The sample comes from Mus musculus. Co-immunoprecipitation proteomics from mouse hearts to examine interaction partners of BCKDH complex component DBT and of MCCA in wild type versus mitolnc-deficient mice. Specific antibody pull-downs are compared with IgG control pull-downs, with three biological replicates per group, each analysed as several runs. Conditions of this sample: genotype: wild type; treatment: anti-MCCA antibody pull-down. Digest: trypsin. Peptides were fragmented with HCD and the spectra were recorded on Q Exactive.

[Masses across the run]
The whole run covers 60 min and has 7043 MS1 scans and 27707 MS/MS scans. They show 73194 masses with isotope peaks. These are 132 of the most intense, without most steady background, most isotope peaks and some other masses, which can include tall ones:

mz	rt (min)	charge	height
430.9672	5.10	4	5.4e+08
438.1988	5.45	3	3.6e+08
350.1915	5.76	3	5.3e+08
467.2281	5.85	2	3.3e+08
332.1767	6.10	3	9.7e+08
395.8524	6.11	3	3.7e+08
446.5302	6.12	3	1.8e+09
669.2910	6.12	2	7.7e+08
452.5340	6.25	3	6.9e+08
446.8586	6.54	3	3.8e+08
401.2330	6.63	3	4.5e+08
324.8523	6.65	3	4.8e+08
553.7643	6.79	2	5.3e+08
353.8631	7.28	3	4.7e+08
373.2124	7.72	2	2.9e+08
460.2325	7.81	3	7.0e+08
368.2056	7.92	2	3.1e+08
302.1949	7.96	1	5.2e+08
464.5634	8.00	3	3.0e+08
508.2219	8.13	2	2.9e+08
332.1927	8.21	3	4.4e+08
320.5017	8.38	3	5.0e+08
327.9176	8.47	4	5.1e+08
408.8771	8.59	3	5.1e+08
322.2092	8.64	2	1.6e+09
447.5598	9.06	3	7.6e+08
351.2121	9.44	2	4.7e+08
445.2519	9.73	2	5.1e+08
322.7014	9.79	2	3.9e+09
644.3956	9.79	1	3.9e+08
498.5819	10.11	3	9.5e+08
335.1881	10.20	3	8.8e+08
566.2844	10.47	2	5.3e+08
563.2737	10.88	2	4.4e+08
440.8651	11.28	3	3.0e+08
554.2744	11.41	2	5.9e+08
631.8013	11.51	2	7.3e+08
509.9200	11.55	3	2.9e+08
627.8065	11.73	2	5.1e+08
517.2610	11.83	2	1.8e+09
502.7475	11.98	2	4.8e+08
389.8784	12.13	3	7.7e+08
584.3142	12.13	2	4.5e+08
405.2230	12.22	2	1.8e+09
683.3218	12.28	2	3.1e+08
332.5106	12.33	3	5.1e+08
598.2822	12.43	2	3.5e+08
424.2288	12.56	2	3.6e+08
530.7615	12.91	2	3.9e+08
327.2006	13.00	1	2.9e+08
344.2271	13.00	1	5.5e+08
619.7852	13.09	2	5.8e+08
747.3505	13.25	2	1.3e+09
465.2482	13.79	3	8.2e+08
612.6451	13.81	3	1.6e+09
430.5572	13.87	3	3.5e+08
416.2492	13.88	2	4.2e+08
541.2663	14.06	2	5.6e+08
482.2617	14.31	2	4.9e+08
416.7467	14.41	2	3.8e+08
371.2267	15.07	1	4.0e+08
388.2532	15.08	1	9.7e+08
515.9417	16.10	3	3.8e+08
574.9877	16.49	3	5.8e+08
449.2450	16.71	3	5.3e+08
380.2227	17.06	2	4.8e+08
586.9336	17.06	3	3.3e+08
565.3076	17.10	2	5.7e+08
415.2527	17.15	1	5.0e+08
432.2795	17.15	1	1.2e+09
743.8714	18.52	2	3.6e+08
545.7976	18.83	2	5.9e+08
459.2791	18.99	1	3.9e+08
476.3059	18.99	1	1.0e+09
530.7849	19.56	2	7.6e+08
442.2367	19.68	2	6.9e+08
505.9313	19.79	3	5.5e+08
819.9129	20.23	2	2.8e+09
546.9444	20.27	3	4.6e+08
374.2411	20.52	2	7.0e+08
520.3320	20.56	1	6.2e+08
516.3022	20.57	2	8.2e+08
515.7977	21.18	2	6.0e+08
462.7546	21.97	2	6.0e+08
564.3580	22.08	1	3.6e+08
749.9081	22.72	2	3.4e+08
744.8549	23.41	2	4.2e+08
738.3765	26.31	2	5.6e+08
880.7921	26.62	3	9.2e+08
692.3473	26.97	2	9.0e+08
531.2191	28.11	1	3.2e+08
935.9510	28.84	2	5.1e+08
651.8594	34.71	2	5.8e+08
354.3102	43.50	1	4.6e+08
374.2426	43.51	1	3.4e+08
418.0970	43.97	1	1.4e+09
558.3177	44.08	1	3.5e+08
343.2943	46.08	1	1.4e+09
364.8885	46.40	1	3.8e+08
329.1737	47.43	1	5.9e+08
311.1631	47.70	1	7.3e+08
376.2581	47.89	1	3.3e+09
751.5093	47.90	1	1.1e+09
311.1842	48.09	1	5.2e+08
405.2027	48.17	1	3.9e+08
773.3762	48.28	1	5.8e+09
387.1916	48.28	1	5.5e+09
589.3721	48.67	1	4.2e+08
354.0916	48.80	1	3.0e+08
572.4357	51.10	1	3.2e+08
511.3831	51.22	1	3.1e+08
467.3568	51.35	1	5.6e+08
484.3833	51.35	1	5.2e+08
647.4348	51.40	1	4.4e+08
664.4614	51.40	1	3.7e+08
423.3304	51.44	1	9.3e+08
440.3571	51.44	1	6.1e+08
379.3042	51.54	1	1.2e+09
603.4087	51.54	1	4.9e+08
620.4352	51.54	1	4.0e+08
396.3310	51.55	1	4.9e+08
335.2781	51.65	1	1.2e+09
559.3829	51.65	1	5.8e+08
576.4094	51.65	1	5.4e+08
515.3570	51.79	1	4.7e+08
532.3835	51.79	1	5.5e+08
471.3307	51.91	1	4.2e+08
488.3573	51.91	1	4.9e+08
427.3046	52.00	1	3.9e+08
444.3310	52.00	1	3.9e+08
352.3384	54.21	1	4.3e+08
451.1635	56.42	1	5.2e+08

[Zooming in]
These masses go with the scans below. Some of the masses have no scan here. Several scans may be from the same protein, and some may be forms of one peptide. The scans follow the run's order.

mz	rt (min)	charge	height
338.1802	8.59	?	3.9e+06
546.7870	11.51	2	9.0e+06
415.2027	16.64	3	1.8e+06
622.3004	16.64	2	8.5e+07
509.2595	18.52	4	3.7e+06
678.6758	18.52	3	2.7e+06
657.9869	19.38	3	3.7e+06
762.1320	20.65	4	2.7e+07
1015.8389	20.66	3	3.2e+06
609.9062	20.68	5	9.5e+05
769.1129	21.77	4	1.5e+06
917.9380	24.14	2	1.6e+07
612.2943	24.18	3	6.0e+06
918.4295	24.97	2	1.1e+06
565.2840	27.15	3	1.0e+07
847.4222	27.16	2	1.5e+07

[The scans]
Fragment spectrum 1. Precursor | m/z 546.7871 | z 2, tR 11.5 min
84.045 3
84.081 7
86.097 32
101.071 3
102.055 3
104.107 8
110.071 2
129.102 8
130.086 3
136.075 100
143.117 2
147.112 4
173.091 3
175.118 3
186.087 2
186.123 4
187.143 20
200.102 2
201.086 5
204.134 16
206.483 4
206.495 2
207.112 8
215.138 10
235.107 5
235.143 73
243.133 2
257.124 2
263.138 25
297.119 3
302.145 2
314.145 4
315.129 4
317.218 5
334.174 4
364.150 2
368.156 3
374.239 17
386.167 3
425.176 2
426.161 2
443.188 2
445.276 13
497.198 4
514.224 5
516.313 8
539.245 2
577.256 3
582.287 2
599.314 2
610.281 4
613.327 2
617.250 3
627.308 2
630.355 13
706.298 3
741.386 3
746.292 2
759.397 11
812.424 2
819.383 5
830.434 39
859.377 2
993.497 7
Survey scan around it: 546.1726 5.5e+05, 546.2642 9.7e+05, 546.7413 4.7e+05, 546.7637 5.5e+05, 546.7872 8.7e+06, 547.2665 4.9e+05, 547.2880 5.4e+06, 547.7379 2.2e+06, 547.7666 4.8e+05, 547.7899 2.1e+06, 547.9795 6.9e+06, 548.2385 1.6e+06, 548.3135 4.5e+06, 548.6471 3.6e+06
Peaks accounted for:
| m/z | ion |
|---|---|
| 136.075 | immonium Y |
| 235.143 | a2 |
| 830.434 | y9 |
| 86.097 | immonium L/I |
| 263.138 | b2 |
| 374.239 | y4 |
| 204.134 | y2 |
| 630.355 | y7 |
| 445.276 | y5 |
| 759.397 | y8 |
| 207.112 | int. YA-CO |
| 129.102 | y1-H2O |
| 516.313 | y6 |
| 993.497 | y10 |
| 84.081 | immonium K-NH3 |
| 201.086 | int. AE |
| 235.107 | int. YA |
| 317.218 | y3 |
| 147.112 | y1 |
| 315.129 | int. AEN |
| 334.174 | b3 |
| 186.123 | y2-H2O |
| 314.145 | int. NAAG |
| 386.167 | int. AENA |
| 102.055 | immonium E |
| 84.045 | immonium E-H2O |
| 577.256 | b5 |
| 130.086 | y1-NH3 |
| 741.386 | y8-H2O |
| 173.091 | int. AE-CO |
| 297.119 | int. AEN-H2O |
| 186.087 | int. NA |
| 257.124 | int. NAA |
| 200.102 | int. AAG |
| 812.424 | y9-H2O |
| 364.150 | int. YAE |
| 613.327 | y7-NH3 |
Rank 1: VYAENAAGIGK (confidence 99%)
Source protein: Titin (Ttn, A2ASS6)

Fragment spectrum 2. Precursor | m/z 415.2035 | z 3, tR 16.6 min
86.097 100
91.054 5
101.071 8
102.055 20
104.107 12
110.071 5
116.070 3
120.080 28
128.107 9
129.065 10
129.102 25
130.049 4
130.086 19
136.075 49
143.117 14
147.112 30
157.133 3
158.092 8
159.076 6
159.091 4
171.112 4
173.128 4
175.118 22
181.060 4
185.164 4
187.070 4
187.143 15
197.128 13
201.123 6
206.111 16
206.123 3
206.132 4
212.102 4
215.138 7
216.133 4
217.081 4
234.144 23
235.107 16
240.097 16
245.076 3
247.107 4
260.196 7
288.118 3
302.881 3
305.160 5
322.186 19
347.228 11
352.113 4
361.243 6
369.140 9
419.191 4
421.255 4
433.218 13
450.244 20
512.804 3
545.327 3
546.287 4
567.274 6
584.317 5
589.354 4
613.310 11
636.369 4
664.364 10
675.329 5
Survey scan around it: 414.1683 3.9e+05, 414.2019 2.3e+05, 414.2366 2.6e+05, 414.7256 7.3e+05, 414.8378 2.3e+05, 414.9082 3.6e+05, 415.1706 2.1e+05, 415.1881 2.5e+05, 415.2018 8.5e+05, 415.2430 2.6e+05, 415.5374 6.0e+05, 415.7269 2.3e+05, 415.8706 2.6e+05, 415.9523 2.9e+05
Peaks accounted for:
| m/z | ion |
|---|---|
| 86.097 | immonium L/I |
| 136.075 | immonium Y |
| 120.080 | immonium F |
| 175.118 | y1 |
| 102.055 | immonium E |
| 450.244 | y3 |
| 322.186 | y2 |
| 187.143 | a2 |
| 197.128 | b2-H2O |
| 433.218 | y3-NH3 |
| 613.310 | y4 |
| 158.092 | y1-NH3 |
| 101.071 | immonium Q |
| 215.138 | b2 |
| 159.076 | int. TG |
| 305.160 | y2-NH3 |
| 187.070 | int. GE |
| 288.118 | int. TGE |
Rank 1: LTTGEEYQFR (confidence 99%)
Source protein: Titin (Ttn, A2ASS6)

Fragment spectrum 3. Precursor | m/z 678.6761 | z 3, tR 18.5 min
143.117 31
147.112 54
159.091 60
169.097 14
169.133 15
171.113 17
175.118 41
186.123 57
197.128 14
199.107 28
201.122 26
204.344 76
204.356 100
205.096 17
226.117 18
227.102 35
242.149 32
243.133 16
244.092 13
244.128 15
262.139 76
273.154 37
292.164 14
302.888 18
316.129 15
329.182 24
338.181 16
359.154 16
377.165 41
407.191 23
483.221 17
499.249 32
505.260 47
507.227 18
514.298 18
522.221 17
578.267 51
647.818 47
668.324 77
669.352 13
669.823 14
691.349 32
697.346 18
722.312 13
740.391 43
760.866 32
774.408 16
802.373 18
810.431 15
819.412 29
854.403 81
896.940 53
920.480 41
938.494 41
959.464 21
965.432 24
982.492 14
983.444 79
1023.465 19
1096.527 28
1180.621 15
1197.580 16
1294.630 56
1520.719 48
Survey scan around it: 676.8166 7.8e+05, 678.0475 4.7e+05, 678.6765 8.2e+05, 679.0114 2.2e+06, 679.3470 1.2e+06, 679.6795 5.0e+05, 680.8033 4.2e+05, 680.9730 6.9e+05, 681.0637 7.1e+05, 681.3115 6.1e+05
Peaks accounted for:
| m/z | ion |
|---|---|
| 854.403 | y6 |
| 983.444 | y7 |
| 668.324 | y5 |
| 262.139 | y2 |
| 159.091 | immonium W |
| 186.123 | int. GK |
| 1294.630 | y10 |
| 147.112 | y1 |
| 896.940 | y15 2+ |
| 1520.719 | y12 |
| 505.260 | y4 |
| 647.818 | y10 2+ |
| 740.391 | b8 |
| 377.165 | y3 |
| 938.494 | b10 |
| 920.480 | b10-H2O |
| 273.154 | int. SGK |
| 227.102 | int. PE |
| 242.149 | b3 |
| 760.866 | y12 2+ |
| 143.117 | int. GI-CO |
| 1096.527 | y8 |
| 199.107 | int. PT |
| 201.122 | int. IS |
| 965.432 | y7-H2O |
| 329.182 | b4 |
| 407.191 | int. YKD |
| 514.298 | b6 |
| 483.221 | y7-H2O 2+ |
| 171.113 | int. GI |
| 522.221 | int. YKDD |
| 1197.580 | y9 |
| 243.133 | int. IE |
| 359.154 | y3-H2O |
| 244.128 | y2-H2O |
| 1180.621 | b12 |
| 316.129 | int. EW |
| 292.164 | int. YK |
Rank 1: AGISGKPEPTIEWYKDDK (confidence 99%)
Source protein: Titin (Ttn, A2ASS6)

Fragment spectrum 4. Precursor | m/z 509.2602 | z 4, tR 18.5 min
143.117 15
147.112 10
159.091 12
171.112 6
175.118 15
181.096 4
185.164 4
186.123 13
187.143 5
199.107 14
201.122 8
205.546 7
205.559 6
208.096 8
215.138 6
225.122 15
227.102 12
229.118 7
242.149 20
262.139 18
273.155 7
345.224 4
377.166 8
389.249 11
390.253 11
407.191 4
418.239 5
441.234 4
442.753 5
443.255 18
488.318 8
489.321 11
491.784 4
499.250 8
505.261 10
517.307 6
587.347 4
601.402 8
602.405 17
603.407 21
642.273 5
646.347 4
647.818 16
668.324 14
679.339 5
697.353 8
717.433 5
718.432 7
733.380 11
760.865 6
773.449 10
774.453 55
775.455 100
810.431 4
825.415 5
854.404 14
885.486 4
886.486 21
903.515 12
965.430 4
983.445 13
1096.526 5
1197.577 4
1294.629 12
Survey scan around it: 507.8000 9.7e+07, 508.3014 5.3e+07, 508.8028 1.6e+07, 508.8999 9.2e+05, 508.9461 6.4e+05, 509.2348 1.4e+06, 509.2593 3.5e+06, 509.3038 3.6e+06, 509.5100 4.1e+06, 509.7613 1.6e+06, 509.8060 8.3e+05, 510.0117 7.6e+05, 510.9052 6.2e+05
Same neutral mass as scan 3, in a different charge state and at about the same time. The peaks in common include that scan's y5, y6, y7, y8, y9, y10, y10 2+ and y12 2+.
Peaks accounted for:
| m/z | ion |
|---|---|
| 242.149 | b3 |
| 262.139 | y2 |
| 647.818 | y10 2+ |
| 668.324 | y5 |
| 854.404 | y6 |
| 983.445 | y7 |
| 1294.629 | y10 |
| 159.091 | immonium W |
| 147.112 | y1 |
| 505.261 | y4 |
| 377.166 | y3 |
| 273.155 | int. SGK |
| 760.865 | y12 2+ |
| 1096.526 | y8 |
| 407.191 | int. YKD |
| 965.430 | y7-H2O |
| 1197.577 | y9 |
| 441.234 | int. EPTI |
Rank 1: AGISGKPEPTIEWYKDDK (confidence 99%)
Source protein: Titin (Ttn, A2ASS6)
Likely interfering peptide: LQGDLVTIR, 2+, precursor 507.80. Ions: y1 175.118, y3 389.249, y4 488.318, y5 601.402, y7 773.449

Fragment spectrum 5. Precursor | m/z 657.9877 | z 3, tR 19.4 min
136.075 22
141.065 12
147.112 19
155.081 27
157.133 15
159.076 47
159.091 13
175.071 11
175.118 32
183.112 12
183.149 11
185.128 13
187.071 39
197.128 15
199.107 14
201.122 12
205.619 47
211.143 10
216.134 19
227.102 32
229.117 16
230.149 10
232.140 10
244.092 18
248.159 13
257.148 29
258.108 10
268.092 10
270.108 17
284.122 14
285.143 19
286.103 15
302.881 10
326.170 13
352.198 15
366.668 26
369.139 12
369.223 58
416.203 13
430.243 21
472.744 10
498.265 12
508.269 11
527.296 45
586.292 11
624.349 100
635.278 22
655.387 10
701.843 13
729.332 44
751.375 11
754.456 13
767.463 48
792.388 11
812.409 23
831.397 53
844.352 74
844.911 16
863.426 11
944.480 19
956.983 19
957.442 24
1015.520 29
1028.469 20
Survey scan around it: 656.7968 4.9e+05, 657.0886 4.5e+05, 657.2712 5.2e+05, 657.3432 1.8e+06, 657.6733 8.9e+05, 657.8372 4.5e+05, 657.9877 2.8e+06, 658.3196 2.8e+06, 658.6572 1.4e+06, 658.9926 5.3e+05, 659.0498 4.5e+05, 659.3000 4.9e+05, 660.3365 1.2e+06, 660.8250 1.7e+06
Peaks accounted for:
| m/z | ion |
|---|---|
| 844.352 | y7 |
| 369.223 | y3 |
| 831.397 | b8 |
| 729.332 | y6 |
| 175.118 | y1 |
| 1015.520 | b10 |
| 366.668 | b7 2+ |
| 957.442 | y8 |
| 635.278 | b6 |
| 944.480 | b9 |
| 352.198 | y3-NH3 |
| 416.203 | b8 2+ |
| 326.170 | int. EPV |
| 498.265 | y4 |
| 472.744 | b9 2+ |
Rank 1: PSHPSEPVLAIDAC[Carbamidomethyl]EPPR (confidence 99%)
Source protein: Titin (Ttn, A2ASS6)

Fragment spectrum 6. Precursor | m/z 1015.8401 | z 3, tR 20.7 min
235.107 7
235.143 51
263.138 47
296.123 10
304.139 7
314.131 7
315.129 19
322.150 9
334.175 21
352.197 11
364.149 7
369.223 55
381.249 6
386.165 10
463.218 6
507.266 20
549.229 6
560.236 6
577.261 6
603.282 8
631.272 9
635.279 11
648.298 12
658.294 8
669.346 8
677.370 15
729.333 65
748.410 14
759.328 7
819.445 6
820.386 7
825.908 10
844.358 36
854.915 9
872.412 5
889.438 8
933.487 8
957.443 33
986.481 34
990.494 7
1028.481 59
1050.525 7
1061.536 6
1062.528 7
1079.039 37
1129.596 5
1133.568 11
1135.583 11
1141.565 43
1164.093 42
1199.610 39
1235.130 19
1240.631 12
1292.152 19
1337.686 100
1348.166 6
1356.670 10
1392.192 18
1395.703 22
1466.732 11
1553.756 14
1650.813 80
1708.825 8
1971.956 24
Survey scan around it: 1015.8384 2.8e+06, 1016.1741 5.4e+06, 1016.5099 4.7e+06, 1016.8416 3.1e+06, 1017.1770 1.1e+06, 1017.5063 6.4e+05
Relative to scan 5, the neutral mass is about 1073.56 Da heavier. Recurring here: scan 5's y3, y6, y7 and y8. Shifted by that mass: that scan's b6 to 1708.825 (b17 here).
Peaks accounted for:
| m/z | ion |
|---|---|
| 1337.686 | y12 |
| 1650.813 | y15 |
| 729.333 | y6 |
| 1028.481 | y9 |
| 369.223 | y3 |
| 235.143 | a2 |
| 263.138 | b2 |
| 1141.565 | y10 |
| 1164.093 | y22 2+ |
| 1199.610 | y23 2+ |
| 1079.039 | y20 2+ |
| 844.358 | y7 |
| 986.481 | y18 2+ |
| 957.443 | y8 |
| 1971.956 | y18 |
| 1395.703 | b14 |
| 334.175 | b3 |
| 1235.130 | y24 2+ |
| 315.129 | int. AEN |
| 1292.152 | y25 2+ |
| 1392.192 | y27 2+ |
| 1553.756 | y14 |
| 648.298 | b6 |
| 1240.631 | y11 |
| 1466.732 | y13 |
| 635.279 | int. PSHPSE |
| 1135.583 | y21 2+ |
| 352.197 | y3-NH3 |
| 386.165 | int. AENA |
| 825.908 | y15 2+ |
| 1356.670 | y26 2+ |
| 322.150 | int. PSH |
| 854.915 | b17 2+ |
| 631.272 | b6-NH3 |
| 1708.825 | b17 |
| 889.438 | b9 |
| 669.346 | y12 2+ |
| 658.294 | y5 |
| 759.328 | b8-NH3 |
| 364.149 | int. YAE |
| 235.107 | int. YA |
| 1050.525 | y19 2+ |
| 304.139 | int. PSH-H2O |
| 577.261 | b5 |
| 463.218 | b4 |
| 1348.166 | y26-NH3 2+ |
| 560.236 | b5-NH3 |
| 381.249 | int. PVLA |
| 872.412 | b9-NH3 |
Rank 1: VYAENAAGIGKPSHPSEPVLAIDAC[Carbamidomethyl]EPPR (confidence 99%)
Source protein: Titin (Ttn, A2ASS6)

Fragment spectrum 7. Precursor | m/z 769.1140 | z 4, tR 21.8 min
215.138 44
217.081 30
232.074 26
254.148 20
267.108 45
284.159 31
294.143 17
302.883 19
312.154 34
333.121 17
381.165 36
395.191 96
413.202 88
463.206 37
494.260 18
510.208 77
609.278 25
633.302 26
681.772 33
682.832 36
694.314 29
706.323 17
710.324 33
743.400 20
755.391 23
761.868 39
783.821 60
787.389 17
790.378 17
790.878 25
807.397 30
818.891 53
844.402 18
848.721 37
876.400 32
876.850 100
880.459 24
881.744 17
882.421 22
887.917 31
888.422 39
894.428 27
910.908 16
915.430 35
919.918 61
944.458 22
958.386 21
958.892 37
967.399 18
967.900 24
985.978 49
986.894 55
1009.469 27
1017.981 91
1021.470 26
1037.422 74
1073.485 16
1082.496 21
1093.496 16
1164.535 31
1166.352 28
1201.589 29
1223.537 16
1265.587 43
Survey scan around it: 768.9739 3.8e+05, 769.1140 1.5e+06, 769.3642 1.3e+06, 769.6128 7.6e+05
Peaks accounted for:
| m/z | ion |
|---|---|
| 1017.981 | y19 2+ |
| 413.202 | b4-H2O |
| 510.208 | int. GWHE |
| 919.918 | y17 2+ |
| 818.891 | y15 2+ |
| 985.978 | y19-CH4SO 2+ |
| 267.108 | int. HE |
| 215.138 | int. IT |
| 1265.587 | y10 |
| 761.868 | y13 2+ |
| 888.422 | y17-CH4SO 2+ isotope |
| 848.721 | y23 3+ |
| 381.165 | int. GWH |
| 682.832 | y11 2+ |
| 915.430 | y25 3+ |
| 312.154 | b3-H2O |
| 710.324 | b13-H2O 2+ |
| 876.400 | y16 2+ |
| 284.159 | int. PVS |
| 1164.535 | y9 |
| 887.917 | y17-CH4SO 2+ |
| 807.397 | y6 |
| 217.081 | b2 |
| 1201.589 | y10-CH4SO |
| 694.314 | y5 |
| 1009.469 | y19-NH3 2+ |
| 633.302 | y10 2+ |
| 1021.470 | b9-H2O |
| 790.878 | y14 2+ isotope |
| 880.459 | y7-CH4SO |
| 944.458 | y7 |
| 1082.496 | y20 2+ |
| 743.400 | y6-CH4SO |
| 844.402 | y16-CH4SO 2+ |
| 881.744 | y24 3+ |
| 790.378 | y14 2+ |
| 910.908 | y17-H2O 2+ |
| 1073.485 | y20-H2O 2+ |
Rank 1: ESITVGWHEPVSN[Deamidated]GGSAVTGYHLEM[Oxidation]KDR (confidence 99%)
Source protein: Titin (Ttn, A2ASS6)

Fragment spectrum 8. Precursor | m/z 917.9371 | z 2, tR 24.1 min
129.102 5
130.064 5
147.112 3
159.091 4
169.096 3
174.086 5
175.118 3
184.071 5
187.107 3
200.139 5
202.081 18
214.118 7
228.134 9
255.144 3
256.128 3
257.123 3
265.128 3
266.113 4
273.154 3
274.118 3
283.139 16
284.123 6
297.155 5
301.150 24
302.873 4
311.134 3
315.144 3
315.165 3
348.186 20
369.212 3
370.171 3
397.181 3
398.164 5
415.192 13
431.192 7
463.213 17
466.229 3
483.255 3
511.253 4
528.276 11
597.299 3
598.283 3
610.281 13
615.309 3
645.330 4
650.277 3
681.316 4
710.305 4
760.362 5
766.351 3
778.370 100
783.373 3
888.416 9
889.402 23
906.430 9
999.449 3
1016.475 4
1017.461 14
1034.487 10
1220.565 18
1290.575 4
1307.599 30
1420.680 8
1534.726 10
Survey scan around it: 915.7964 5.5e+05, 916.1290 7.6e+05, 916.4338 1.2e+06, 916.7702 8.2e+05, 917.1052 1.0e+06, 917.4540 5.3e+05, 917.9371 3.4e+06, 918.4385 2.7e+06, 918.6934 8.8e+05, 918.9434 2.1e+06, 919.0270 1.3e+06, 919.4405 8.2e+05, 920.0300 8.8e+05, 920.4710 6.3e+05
Peaks accounted for:
| m/z | ion |
|---|---|
| 778.370 | y8 |
| 1307.599 | y12 |
| 301.150 | b3 |
| 889.402 | y9-NH3 |
| 348.186 | y4 |
| 1220.565 | y11 |
| 202.081 | b2 |
| 463.213 | y5 |
| 283.139 | b3-H2O |
| 1017.461 | y10-NH3 |
| 610.281 | y6 |
| 415.192 | b4 |
| 528.276 | b5 |
| 1034.487 | y10 |
| 1534.726 | y14 |
| 228.134 | int. NL |
| 906.430 | y9 |
| 888.416 | y9-H2O |
| 1420.680 | y13 |
| 431.192 | int. PAFD |
| 214.118 | int. VN |
| 284.123 | b3-NH3 |
| 129.102 | y1-H2O |
| 184.071 | b2-H2O |
| 760.362 | y8-H2O |
| 200.139 | int. NL-CO |
| 174.086 | a2 |
| 297.155 | int. QPA |
| 398.164 | b4-NH3 |
| 681.316 | y7 |
| 511.253 | b5-NH3 |
| 1016.475 | y10-H2O |
| 159.091 | immonium W |
| 1290.575 | y12-NH3 |
| 257.123 | int. QQ |
| 597.299 | b6-H2O |
| 169.096 | int. PA |
| 315.144 | int. WQ |
| 187.107 | int. SV |
| 273.154 | a3 |
| 147.112 | y1 |
| 598.283 | b6-NH3 |
| 274.118 | int. SW |
| 783.373 | b7-H2O |
| 397.181 | b4-H2O |
| 615.309 | b6 |
| 315.165 | int. NLS |
Rank 1: NSVNLSWQQPAFDGGSK (confidence 99%)
Source protein: Titin (Ttn, A2ASS6)

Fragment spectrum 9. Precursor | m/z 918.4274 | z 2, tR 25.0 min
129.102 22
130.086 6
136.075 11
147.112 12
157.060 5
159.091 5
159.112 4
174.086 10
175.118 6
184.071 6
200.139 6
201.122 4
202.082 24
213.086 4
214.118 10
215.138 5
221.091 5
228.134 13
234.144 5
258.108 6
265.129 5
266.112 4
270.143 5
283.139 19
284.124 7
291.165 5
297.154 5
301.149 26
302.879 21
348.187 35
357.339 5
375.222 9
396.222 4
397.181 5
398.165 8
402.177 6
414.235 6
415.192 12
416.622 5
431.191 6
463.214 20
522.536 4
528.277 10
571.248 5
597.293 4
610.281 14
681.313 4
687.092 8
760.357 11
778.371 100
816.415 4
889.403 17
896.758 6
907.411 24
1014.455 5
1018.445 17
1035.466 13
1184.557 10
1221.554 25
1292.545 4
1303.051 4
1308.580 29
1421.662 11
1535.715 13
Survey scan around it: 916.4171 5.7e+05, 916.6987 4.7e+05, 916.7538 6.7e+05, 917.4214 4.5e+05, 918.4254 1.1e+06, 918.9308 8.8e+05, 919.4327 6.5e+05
Relative to scan 8, this peptide measures about 0.98 Da heavier. The peaks in common include scan 8's b4, b5, y1, y4, y5, y6, y7 and y8. Shifted by that mass: that scan's y9 to 907.411, y10 to 1035.466, y11 to 1221.554, y12 to 1308.580, y13 to 1421.662.
Peaks accounted for:
| m/z | ion |
|---|---|
| 778.371 | y8 |
| 348.187 | y4 |
| 1308.580 | y12 |
| 301.149 | b3 |
| 1221.554 | y11 |
| 202.082 | b2 |
| 907.411 | y9 |
| 129.102 | y1-H2O |
| 463.214 | y5 |
| 283.139 | b3-H2O |
| 889.403 | y9-H2O |
| 1018.445 | y10-NH3 |
| 610.281 | y6 |
| 1535.715 | y14 |
| 1035.466 | y10 |
| 228.134 | int. NL |
| 147.112 | y1 |
| 415.192 | b4 |
| 1421.662 | y13 |
| 760.357 | y8-H2O |
| 528.277 | b5 |
| 214.118 | int. VN |
| 174.086 | a2 |
| 398.165 | b4-NH3 |
| 284.124 | b3-NH3 |
| 402.177 | int. SWQ |
| 184.071 | b2-H2O |
| 130.086 | y1-NH3 |
| 414.235 | int. SVNL |
| 200.139 | int. NL-CO |
| 431.191 | int. PAFD |
| 258.108 | int. QQ[Deamidated] |
| 159.091 | immonium W |
| 234.144 | y2 |
| 397.181 | b4-H2O |
| 291.165 | y3 |
| 681.313 | y7 |
| 597.293 | b6-H2O |
| 201.122 | int. LS |
Rank 1: NSVNLSWQQ[Deamidated]PAFDGGSK (confidence 98%)
Source protein: Titin (Ttn, A2ASS6)

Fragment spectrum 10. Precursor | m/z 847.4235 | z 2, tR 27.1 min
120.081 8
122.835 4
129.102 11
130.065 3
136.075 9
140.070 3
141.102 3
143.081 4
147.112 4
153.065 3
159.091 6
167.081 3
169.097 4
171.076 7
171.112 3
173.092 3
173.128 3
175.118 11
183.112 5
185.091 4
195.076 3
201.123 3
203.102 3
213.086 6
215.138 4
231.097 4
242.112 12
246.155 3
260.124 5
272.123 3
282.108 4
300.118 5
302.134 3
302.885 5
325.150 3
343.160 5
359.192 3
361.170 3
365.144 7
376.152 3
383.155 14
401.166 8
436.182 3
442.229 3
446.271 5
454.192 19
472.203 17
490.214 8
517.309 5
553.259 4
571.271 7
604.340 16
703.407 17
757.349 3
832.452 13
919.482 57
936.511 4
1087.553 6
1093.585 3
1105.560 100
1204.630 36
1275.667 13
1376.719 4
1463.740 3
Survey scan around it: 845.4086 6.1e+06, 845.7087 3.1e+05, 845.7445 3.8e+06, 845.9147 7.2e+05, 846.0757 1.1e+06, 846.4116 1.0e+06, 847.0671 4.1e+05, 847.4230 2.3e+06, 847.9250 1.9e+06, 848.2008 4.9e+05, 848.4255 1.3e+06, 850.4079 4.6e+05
Peaks accounted for:
| m/z | ion |
|---|---|
| 1105.560 | y10 |
| 919.482 | y9 |
| 1204.630 | y11 |
| 472.203 | b5-H2O |
| 703.407 | y7 |
| 604.340 | y6 |
| 1275.667 | y12 |
| 832.452 | y8 |
| 242.112 | int. STA-H2O |
| 175.118 | y1 |
| 401.166 | b4-H2O |
| 490.214 | b5 |
| 571.271 | b6-H2O |
| 1087.553 | y10-H2O |
| 213.086 | b2-H2O |
| 159.091 | immonium W |
| 300.118 | b3-H2O |
| 183.112 | int. TV-H2O |
| 260.124 | int. STA |
| 446.271 | y4 |
| 517.309 | y5 |
| 1376.719 | y13 |
| 231.097 | b2 |
| 1463.740 | y14 |
| 246.155 | y2 |
| 201.123 | int. TV |
| 173.128 | int. TV-CO |
| 203.102 | a2 |
| 361.170 | int. TSTA |
| 757.349 | b7-H2O |
| 359.192 | int. STAV |
| 171.112 | int. AV |
| 173.092 | int. TA |
Rank 1: ETSTAVWSEVSATVAR (confidence 99%)
Source protein: Titin (Ttn, A2ASS6)

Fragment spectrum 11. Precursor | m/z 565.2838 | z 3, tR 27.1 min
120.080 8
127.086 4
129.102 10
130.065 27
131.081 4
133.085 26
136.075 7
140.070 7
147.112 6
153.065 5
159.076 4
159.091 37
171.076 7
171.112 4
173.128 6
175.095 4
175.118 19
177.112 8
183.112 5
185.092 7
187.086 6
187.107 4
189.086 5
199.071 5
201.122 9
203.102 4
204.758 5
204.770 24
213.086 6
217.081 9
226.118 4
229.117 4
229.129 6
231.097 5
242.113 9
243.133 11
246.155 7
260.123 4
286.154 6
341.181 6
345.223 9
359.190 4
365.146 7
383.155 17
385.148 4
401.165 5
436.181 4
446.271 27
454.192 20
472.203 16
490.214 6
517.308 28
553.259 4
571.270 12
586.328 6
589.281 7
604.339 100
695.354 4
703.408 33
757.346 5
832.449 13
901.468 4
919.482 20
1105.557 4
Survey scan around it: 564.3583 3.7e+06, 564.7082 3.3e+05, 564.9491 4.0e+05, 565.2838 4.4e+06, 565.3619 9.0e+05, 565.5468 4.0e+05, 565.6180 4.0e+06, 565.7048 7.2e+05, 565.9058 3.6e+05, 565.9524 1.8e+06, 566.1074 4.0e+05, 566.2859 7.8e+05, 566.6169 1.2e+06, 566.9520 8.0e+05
The same neutral mass as scan 10, at another charge and at about the same time. The peaks in common include scan 10's y2, y4, y5, y6, y7, y8, y9 and y10.
Peaks accounted for:
| m/z | ion |
|---|---|
| 604.339 | y6 |
| 159.091 | immonium W |
| 703.408 | y7 |
| 517.308 | y5 |
| 446.271 | y4 |
| 919.482 | y9 |
| 175.118 | y1 |
| 472.203 | b5-H2O |
| 832.449 | y8 |
| 571.270 | b6-H2O |
| 345.223 | y3 |
| 217.081 | int. SE |
| 201.122 | int. TV |
| 242.113 | int. STA-H2O |
| 589.281 | b6 |
| 171.076 | int. TS-H2O |
| 246.155 | y2 |
| 213.086 | b2-H2O |
| 173.128 | int. TV-CO |
| 586.328 | y6-H2O |
| 229.129 | y2-NH3 |
| 490.214 | b5 |
| 286.154 | int. VW |
| 189.086 | int. TS |
| 199.071 | int. SE-H2O |
| 401.165 | b4-H2O |
| 231.097 | b2 |
| 757.346 | b7-H2O |
| 183.112 | int. TV-H2O |
| 131.081 | int. SA-CO |
| 171.112 | int. AV |
| 260.123 | int. STA |
| 203.102 | a2 |
| 187.107 | int. VS |
| 359.190 | int. STAV |
| 229.117 | int. EV |
| 901.468 | y9-H2O |
| 1105.557 | y10 |
| 159.076 | int. SA |
Rank 1: ETSTAVWSEVSATVAR (confidence 99%)
Source protein: Titin (Ttn, A2ASS6)

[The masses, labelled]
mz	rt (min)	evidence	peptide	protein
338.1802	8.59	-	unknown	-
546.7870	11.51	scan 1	VYAENAAGIGK	Ttn
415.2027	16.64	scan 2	LTTGEEYQFR	Ttn
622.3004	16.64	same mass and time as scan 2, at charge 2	LTTGEEYQFR	Ttn
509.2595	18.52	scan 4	AGISGKPEPTIEWYKDDK	Ttn
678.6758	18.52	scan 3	AGISGKPEPTIEWYKDDK	Ttn
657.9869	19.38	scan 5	PSHPSEPVLAIDAC[Carbamidomethyl]EPPR	Ttn
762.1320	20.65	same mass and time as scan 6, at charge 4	VYAENAAGIGKPSHPSEPVLAIDAC[Carbamidomethyl]EPPR	Ttn
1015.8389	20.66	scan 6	VYAENAAGIGKPSHPSEPVLAIDAC[Carbamidomethyl]EPPR	Ttn
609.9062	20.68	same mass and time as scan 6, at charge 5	VYAENAAGIGKPSHPSEPVLAIDAC[Carbamidomethyl]EPPR	Ttn
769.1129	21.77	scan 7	ESITVGWHEPVSN[Deamidated]GGSAVTGYHLEM[Oxidation]KDR	Ttn
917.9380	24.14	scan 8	NSVNLSWQQPAFDGGSK	Ttn
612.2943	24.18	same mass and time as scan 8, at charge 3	NSVNLSWQQPAFDGGSK	Ttn
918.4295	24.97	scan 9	NSVNLSWQQ[Deamidated]PAFDGGSK	Ttn
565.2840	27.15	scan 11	ETSTAVWSEVSATVAR	Ttn
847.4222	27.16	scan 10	ETSTAVWSEVSATVAR	Ttn

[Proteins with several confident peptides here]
- Scans 1, 2, 3, 4, 5, 6, 7, 8, 9, 10 and 11: 8 peptides of Titin (Ttn, A2ASS6). These scans cover residues 28400-28415, 28423-28432, 28473-28500, 28533-28561, 28571-28587 and 28683-28700 of its 35213 residues.